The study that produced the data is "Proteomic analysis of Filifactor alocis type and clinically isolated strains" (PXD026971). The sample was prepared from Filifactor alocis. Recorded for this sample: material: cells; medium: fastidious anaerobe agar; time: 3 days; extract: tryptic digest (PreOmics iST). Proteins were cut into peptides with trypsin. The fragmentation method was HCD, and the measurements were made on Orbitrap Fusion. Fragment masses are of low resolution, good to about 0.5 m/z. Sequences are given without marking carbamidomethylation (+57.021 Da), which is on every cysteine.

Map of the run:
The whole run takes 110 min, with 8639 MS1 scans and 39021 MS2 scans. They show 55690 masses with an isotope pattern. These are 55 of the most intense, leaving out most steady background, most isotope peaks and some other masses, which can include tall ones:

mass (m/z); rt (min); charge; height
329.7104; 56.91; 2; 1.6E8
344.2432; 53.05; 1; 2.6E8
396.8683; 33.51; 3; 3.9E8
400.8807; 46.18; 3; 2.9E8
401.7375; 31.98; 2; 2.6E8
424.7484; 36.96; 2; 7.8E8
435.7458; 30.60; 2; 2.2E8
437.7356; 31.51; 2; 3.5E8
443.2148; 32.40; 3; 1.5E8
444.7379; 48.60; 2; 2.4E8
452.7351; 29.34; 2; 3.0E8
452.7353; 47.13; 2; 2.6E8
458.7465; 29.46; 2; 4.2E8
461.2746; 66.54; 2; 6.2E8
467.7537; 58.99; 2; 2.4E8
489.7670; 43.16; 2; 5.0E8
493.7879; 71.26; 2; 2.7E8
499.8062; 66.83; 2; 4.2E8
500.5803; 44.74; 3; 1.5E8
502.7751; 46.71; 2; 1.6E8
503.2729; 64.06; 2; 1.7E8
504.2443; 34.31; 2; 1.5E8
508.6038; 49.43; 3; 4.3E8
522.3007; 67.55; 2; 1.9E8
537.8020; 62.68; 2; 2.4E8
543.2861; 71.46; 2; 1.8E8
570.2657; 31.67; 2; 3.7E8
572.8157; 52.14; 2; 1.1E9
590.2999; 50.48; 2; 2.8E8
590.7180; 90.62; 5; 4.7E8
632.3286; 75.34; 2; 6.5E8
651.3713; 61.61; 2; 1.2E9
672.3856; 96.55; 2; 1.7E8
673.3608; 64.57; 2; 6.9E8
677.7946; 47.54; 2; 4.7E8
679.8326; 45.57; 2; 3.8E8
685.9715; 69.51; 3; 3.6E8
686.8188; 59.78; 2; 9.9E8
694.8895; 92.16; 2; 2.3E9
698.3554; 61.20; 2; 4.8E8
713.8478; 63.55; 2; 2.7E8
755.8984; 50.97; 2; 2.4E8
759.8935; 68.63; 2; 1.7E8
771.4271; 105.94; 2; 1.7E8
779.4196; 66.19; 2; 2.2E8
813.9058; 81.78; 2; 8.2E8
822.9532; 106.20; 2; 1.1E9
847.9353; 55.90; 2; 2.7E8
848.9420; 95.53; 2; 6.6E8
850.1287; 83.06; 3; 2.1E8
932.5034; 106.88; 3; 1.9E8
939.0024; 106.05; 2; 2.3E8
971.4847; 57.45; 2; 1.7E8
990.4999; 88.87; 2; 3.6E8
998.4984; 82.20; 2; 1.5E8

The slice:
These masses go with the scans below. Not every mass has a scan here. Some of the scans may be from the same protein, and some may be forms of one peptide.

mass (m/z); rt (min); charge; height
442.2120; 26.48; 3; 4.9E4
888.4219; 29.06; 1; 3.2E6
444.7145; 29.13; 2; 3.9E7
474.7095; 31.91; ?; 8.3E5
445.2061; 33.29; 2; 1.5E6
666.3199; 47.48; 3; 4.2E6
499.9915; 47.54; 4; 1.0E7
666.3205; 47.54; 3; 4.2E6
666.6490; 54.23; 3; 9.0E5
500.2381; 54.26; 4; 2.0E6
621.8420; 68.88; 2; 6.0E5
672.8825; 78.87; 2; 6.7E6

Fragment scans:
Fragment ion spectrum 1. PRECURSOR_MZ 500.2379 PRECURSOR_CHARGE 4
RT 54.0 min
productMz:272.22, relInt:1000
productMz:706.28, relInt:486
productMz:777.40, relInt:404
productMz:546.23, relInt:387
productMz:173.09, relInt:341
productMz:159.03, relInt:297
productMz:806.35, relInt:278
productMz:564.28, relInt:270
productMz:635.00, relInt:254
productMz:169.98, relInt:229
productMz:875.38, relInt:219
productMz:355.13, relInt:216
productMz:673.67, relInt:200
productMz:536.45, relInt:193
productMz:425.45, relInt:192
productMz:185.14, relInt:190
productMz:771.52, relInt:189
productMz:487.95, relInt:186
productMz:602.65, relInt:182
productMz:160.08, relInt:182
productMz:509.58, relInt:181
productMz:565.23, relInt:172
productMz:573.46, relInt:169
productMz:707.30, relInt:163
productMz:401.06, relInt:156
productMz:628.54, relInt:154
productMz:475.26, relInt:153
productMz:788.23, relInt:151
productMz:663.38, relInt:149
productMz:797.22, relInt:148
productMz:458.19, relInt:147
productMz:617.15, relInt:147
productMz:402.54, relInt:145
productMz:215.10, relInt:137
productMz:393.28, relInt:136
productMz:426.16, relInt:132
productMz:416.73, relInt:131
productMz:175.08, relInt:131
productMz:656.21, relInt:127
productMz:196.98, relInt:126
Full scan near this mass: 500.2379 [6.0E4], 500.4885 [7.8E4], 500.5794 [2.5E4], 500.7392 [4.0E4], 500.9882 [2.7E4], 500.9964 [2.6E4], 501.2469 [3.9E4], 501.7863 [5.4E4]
Identified fragments: 175.08 y1 +R | 272.22 y2 +P | 401.06 y3 +E | 564.28 y4 +Y | 706.28 y6 +AA | 777.40 y7 +A | 806.35 y14++ | 458.19 b4 | 656.21 b6-H2O | 159.03 immonium W | 707.30 y6 iso1
Assignment: WTVATN[Deamidated]HCHLAAAYEPR [fair]

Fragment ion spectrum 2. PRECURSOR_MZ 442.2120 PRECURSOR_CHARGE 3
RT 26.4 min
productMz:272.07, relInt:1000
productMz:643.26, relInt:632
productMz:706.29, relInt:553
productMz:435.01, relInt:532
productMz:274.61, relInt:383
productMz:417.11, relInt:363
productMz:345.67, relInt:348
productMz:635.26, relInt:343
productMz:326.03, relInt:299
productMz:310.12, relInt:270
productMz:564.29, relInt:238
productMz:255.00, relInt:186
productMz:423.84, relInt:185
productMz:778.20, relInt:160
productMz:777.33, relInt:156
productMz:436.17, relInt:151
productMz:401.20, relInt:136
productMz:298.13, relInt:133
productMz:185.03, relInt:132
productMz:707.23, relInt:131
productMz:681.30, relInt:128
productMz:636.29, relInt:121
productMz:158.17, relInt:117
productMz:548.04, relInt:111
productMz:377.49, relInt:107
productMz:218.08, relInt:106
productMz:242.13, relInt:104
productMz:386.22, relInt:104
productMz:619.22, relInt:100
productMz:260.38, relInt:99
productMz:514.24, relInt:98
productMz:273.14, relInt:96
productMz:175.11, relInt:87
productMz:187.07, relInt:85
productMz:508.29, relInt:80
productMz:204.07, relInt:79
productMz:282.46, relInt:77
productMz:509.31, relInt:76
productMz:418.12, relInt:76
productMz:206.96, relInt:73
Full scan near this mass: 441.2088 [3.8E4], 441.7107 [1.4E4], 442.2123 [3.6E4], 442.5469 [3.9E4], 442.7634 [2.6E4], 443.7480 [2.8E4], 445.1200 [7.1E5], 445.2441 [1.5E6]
Identified fragments: 175.11 y1 +R | 272.07 y2 +P | 401.20 y3 +E | 564.29 y4 +Y | 282.46 y4++ | 635.26 y5 +A | 706.29 y6 +A | 777.33 y7 +A | 514.24 y9++ +HL | 298.13 b2 +HC | 435.01 b3 +H | 218.08 b3++ | 548.04 b4 +L | 274.61 b4++ | 619.22 b5 +A | 310.12 b5++ | 345.67 b6++ +A | 417.11 b3-H2O | 418.12 b3-H2O iso1 | 436.17 b3 iso1 | 636.29 y5 iso1 | 707.23 y6 iso1
Assignment: HCHLAAAYEPR [firm]

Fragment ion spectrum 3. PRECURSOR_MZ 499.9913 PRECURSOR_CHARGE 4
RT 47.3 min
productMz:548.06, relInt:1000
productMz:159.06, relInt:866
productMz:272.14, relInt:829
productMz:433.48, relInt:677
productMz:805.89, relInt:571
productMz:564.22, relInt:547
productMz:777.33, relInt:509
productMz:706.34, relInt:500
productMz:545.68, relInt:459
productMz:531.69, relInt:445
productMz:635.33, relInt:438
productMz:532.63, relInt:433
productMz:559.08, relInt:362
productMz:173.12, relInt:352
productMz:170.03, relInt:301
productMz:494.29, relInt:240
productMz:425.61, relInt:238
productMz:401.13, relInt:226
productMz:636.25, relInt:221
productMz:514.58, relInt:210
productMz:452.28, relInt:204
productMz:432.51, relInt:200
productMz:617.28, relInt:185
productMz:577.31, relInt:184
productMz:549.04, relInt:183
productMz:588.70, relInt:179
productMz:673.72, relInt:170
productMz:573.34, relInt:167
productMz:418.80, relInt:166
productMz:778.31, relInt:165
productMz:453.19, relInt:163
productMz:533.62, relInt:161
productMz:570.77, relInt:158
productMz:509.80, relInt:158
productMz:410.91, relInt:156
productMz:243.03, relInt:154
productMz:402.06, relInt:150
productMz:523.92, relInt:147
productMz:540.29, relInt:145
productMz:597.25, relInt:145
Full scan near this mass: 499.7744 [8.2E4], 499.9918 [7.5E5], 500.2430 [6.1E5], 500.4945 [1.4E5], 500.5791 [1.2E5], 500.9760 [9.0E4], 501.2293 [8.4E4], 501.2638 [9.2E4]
Relative to scan 2, the neutral mass is about 672.32 Da heavier. Shared peaks include scan 2's y2, y3, y4, y5, y6 and y7.
Identified fragments: 272.14 y2 +PR | 401.13 y3 +E | 564.22 y4 +Y | 635.33 y5 +A | 706.34 y6 +A | 777.33 y7 +A | 805.89 y14++ | 570.77 y15+++ +V | 617.28 y5-H2O | 159.06 immonium W | 636.25 y5 iso1 | 778.31 y7 iso1
Assignment: WTVATNHCHLAAAYEPR [firm]

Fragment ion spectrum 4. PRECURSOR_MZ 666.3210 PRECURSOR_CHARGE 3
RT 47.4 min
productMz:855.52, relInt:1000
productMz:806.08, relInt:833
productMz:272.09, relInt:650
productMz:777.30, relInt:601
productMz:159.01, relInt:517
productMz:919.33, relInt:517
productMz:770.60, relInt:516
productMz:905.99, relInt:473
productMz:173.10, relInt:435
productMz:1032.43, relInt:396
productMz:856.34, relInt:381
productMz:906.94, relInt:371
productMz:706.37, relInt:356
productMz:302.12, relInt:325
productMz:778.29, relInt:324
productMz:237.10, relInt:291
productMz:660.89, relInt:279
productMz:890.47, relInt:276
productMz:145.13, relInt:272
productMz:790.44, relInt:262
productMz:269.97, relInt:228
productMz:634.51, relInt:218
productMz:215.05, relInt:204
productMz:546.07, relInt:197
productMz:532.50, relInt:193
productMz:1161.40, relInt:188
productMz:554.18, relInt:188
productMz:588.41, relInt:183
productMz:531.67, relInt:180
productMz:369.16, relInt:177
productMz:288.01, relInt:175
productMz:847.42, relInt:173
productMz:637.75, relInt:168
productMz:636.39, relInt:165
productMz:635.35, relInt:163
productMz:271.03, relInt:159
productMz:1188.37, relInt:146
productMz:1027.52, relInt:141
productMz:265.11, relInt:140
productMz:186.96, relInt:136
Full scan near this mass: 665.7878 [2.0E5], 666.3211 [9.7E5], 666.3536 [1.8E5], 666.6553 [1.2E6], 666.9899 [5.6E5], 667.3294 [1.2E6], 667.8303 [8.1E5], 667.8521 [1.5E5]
Same neutral mass as scan 3, at another charge and at about the same time. The peaks in common include scan 3's y2, y6, y7 and y14++.
Identified fragments: 272.09 y2 +PR | 706.37 y6 | 777.30 y7 +A | 890.47 y8 +L | 1027.52 y9 +H | 770.60 y13++ | 806.08 y14++ +A | 855.52 y15++ +V | 905.99 y16++ +T | 288.01 b2 +WT | 554.18 b9++ | 269.97 b2-H2O | 369.16 b3-H2O | 637.75 b11-NH3++ or b11-H2O++ | 159.01 immonium W | 778.29 y7 iso1
Assignment: WTVATNHCHLAAAYEPR [firm]

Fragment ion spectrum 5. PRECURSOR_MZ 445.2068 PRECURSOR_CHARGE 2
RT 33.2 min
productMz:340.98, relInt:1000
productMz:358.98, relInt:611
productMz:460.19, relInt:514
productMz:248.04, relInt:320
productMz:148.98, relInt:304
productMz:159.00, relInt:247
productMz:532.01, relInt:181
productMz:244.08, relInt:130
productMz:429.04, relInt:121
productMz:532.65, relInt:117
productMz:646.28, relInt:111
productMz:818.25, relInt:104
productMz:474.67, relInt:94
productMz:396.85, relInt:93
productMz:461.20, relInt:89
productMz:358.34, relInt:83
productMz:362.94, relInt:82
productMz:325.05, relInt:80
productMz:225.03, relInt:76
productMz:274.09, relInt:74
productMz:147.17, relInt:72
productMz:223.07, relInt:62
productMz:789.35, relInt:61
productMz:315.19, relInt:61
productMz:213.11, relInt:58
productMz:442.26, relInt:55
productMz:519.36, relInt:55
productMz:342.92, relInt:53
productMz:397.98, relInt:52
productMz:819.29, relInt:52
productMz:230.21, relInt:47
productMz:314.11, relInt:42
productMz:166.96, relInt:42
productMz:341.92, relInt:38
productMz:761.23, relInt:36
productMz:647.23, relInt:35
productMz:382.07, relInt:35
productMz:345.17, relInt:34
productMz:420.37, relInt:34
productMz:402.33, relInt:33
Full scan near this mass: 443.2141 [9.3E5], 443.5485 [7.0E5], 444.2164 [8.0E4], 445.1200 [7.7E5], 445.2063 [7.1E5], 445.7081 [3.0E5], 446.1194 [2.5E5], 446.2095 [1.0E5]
Identified fragments: 147.17 y1 +K | 248.04 y2 +T | 362.94 y3 +N[Deamidated] | 460.19 y4 +P | 646.28 y5 +W | 761.23 y6 +D | 818.25 y7 +G | 244.08 b3 +AGD | 230.21 y2-H2O | 345.17 y3-H2O | 442.26 y4-H2O | 159.00 immonium W | 461.20 y4 iso1 | 647.23 y5 iso1 | 819.29 y7 iso1
Assignment: AGDWPN[Deamidated]TK [firm]

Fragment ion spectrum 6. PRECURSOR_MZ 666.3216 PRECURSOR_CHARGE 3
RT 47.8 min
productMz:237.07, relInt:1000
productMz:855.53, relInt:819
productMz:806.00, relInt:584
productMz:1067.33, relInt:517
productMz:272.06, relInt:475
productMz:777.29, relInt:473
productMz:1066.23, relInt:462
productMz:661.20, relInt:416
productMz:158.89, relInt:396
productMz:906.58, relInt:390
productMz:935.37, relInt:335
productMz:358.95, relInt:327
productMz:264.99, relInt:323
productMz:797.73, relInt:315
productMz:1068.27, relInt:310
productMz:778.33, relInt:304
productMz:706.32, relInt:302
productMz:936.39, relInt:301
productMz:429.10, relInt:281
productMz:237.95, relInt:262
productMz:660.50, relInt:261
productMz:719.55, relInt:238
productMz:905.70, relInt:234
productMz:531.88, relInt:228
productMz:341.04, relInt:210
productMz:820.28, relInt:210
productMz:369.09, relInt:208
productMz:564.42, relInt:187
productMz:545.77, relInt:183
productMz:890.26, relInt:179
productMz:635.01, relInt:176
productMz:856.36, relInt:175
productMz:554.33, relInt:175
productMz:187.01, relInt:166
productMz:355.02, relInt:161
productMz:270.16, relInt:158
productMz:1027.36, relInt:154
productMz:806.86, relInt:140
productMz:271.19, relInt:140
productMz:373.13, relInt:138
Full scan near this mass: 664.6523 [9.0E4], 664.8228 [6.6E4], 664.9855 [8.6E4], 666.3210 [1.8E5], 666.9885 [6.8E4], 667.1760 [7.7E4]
The same precursor as scan 4 and at about the same time. The peaks in common include that scan's y2, y6, y7, y8, y9, y14++, y15++ and y16++.
Identified fragments: 272.06 y2 +PR | 564.42 y4 +YE | 635.01 y5 +A | 706.32 y6 +A | 777.29 y7 +A | 890.26 y8 +L | 1027.36 y9 +H | 719.55 y12++ +NHC | 806.00 y14++ +AT | 855.53 y15++ +V | 905.70 y16++ +T | 554.33 b9++ | 270.16 b2-H2O | 369.09 b3-H2O | 358.95 a3 | 660.50 parent-H2O+++ | 158.89 immonium W | 778.33 y7 iso1
Assignment: WTVATNHCHLAAAYEPR [firm]

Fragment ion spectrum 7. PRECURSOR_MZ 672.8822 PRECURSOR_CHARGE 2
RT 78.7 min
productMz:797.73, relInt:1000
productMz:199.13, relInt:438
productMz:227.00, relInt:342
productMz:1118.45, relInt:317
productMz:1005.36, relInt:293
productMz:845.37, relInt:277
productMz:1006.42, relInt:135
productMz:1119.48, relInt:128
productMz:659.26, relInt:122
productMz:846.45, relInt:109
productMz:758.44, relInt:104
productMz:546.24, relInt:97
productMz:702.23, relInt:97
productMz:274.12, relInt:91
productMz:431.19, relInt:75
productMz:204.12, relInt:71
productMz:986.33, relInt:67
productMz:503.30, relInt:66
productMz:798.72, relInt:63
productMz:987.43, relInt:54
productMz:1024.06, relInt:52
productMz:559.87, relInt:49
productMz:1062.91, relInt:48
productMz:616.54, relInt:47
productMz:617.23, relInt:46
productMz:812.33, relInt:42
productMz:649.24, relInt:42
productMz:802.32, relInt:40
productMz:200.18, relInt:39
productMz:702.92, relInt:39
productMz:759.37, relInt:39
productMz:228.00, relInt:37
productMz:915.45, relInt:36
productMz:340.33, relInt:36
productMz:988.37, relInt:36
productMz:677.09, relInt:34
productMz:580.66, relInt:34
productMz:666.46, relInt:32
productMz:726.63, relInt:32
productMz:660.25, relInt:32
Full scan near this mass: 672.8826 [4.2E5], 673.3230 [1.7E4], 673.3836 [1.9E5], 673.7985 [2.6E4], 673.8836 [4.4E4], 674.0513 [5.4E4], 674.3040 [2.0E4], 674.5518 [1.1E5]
Identified fragments: 204.12 y2 +GK | 431.19 y4 +NI | 546.24 y5 +D | 659.26 y6 +I | 758.44 y7 +V | 845.37 y8 +S | 1005.36 y9 +C | 503.30 y9++ | 1118.45 y10 +I | 559.87 y10++ | 227.00 b2 +II | 199.13 a2 | 660.25 y6 iso1 | 759.37 y7 iso1 | 846.45 y8 iso1 | 1006.42 y9 iso1 | 1119.48 y10 iso1
Assignment: IIICSVIDNIGK [firm]

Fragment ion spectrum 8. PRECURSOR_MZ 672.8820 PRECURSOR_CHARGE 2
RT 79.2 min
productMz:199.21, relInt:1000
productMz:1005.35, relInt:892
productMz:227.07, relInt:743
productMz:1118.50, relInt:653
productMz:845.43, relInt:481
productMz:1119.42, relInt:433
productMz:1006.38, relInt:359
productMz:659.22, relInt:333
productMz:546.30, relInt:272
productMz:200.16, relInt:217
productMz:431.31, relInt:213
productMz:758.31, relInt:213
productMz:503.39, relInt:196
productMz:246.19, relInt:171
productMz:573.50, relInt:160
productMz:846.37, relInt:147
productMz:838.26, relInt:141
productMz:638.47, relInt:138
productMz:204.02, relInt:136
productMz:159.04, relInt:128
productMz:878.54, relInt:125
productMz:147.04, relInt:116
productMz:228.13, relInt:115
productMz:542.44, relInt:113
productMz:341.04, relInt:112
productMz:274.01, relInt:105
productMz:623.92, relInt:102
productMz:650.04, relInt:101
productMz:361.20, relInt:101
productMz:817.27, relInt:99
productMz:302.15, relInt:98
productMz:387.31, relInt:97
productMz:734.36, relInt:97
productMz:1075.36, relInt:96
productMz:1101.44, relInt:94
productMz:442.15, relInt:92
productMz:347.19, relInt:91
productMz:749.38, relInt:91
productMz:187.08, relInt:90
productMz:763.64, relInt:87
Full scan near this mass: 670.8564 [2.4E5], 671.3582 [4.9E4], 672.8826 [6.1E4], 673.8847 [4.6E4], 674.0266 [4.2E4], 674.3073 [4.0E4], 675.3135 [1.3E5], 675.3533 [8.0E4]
The same precursor as scan 7 and at about the same time. Recurring here: scan 7's y4, y5, y6, y7, y8, y9, y9++ and y10.
Identified fragments: 147.04 y1 +K | 204.02 y2 +G | 431.31 y4 +NI | 546.30 y5 +D | 659.22 y6 +I | 758.31 y7 +V | 845.43 y8 +S | 1005.35 y9 +C | 503.39 y9++ | 1118.50 y10 +I | 227.07 b2 +II | 187.08 y2-NH3 | 1101.44 y10-NH3 | 199.21 a2 | 846.37 y8 iso1 | 1006.38 y9 iso1 | 1119.42 y10 iso1
Assignment: IIICSVIDNIGK [firm]

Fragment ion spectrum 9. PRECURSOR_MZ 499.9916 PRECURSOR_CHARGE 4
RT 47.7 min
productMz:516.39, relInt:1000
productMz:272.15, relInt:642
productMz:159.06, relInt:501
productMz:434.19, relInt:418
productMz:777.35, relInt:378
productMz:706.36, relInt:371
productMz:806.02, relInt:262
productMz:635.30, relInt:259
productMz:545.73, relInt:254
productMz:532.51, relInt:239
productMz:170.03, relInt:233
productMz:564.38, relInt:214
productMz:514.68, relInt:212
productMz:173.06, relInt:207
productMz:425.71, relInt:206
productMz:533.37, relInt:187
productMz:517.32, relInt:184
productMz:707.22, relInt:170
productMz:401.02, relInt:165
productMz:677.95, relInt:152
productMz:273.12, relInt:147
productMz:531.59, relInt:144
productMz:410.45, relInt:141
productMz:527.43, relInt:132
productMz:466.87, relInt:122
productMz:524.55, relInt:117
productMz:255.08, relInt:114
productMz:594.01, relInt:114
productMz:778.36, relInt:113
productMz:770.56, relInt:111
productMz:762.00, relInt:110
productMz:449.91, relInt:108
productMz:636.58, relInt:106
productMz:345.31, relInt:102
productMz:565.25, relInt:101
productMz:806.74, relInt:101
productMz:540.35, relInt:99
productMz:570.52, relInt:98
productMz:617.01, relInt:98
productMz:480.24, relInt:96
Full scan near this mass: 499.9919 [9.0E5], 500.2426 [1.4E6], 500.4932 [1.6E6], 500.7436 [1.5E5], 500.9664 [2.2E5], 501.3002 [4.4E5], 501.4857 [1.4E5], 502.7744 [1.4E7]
Same precursor as scan 3 and at about the same time. Shared peaks include that scan's y2, y4, y5, y6, y7 and y14++.
Identified fragments: 272.15 y2 +PR | 564.38 y4 +YE | 635.30 y5 +A | 706.36 y6 +A | 777.35 y7 +A | 770.56 y13++ | 806.02 y14++ +A | 255.08 y2-NH3 | 159.06 immonium W | 565.25 y4 iso1 | 707.22 y6 iso1 | 778.36 y7 iso1
Assignment: WTVATNHCHLAAAYEPR [firm]

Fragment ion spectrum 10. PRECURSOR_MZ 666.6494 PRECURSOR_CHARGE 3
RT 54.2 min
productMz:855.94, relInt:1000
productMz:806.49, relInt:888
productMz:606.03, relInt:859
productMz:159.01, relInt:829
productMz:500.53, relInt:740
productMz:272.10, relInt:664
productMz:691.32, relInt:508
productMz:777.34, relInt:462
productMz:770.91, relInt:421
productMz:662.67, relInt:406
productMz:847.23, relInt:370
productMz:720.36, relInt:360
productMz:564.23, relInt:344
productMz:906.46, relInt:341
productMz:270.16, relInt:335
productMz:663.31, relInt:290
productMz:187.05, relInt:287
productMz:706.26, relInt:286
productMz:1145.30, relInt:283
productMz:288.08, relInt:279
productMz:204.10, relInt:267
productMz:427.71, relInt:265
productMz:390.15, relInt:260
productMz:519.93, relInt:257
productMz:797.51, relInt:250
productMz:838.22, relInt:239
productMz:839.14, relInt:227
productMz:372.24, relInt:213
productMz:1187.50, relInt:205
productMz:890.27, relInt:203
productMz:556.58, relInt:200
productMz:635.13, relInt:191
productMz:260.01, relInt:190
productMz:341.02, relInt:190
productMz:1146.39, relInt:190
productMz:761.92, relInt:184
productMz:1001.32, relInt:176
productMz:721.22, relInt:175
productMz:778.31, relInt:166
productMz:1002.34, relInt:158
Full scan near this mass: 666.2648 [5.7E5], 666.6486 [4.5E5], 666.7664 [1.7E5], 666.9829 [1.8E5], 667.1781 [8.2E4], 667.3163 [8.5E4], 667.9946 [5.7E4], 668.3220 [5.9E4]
Against scan 6, the neutral mass is about 0.98 Da heavier. Recurring here: scan 6's y2, y4, y5, y6, y7, y14++ and y15++.
Identified fragments: 272.10 y2 +PR | 564.23 y4 +YE | 635.13 y5 +A | 706.26 y6 +A | 777.34 y7 +A | 1187.50 y10 +CHL | 662.67 y11++ +H | 720.36 y12++ +N[Deamidated] | 770.91 y13++ +T | 806.49 y14++ +A | 855.94 y15++ +V | 906.46 y16++ +T | 288.08 b2 +WT | 761.92 y13-H2O++ | 797.51 y14-H2O++ | 270.16 b2-H2O | 260.01 a2 | 159.01 immonium W | 778.31 y7 iso1
Assignment: WTVATN[Deamidated]HCHLAAAYEPR [good]

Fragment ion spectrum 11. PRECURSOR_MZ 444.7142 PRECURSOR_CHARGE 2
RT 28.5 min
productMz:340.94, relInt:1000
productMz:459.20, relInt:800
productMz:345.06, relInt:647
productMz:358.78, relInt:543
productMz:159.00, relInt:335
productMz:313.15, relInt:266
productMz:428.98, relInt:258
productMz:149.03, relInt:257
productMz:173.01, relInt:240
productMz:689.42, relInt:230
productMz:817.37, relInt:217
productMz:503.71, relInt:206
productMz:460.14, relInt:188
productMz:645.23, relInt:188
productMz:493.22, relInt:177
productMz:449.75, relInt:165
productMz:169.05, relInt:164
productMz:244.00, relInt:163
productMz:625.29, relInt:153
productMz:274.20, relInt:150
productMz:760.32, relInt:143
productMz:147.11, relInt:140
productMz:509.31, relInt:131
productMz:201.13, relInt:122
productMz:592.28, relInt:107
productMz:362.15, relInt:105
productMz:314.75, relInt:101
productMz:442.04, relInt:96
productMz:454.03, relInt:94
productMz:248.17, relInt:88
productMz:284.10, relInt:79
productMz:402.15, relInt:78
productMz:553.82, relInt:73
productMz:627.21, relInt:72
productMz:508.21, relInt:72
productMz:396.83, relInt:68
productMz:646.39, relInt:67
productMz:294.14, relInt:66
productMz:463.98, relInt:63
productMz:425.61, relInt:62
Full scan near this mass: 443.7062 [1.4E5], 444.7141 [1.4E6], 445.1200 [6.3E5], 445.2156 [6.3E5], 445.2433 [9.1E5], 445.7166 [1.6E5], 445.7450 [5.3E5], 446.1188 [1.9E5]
Against scan 5, this peptide measures about 0.99 Da lighter. Recurring here: that scan's b3, y1 and y2.
Identified fragments: 147.11 y1 +K | 248.17 y2 +T | 362.15 y3 +N | 459.20 y4 +P | 645.23 y5 +W | 760.32 y6 +D | 817.37 y7 +G | 244.00 b3 +AGD | 627.21 y5-H2O | 402.15 a4 | 159.00 immonium W | 460.14 y4 iso1 | 646.39 y5 iso1
Assignment: AGDWPNTK [firm]

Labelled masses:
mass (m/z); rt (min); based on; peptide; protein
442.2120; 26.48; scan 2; HCHLAAAYEPR; argC
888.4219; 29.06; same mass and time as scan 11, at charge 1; AGDWPNTK; argC
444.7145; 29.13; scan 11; AGDWPNTK; argC
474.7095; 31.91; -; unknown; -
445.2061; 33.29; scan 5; AGDWPN[Deamidated]TK; argC
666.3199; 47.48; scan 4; WTVATNHCHLAAAYEPR; argC
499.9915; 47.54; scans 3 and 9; WTVATNHCHLAAAYEPR; argC
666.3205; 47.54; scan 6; WTVATNHCHLAAAYEPR; argC
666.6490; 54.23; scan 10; WTVATN[Deamidated]HCHLAAAYEPR; argC
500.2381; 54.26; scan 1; WTVATN[Deamidated]HCHLAAAYEPR (uncertain); argC, if the peptide is right
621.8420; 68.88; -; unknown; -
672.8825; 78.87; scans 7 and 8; IIICSVIDNIGK; argC

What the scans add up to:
- Scans 2, 3, 4, 5, 6, 7, 8, 9, 10 and 11: 4 peptides of N-acetyl-gamma-glutamyl-phosphate reductase (argC, D6GTX7). These scans cover residues 281-305 and 309-320 of its 349 residues. Scan 1 may belong here too.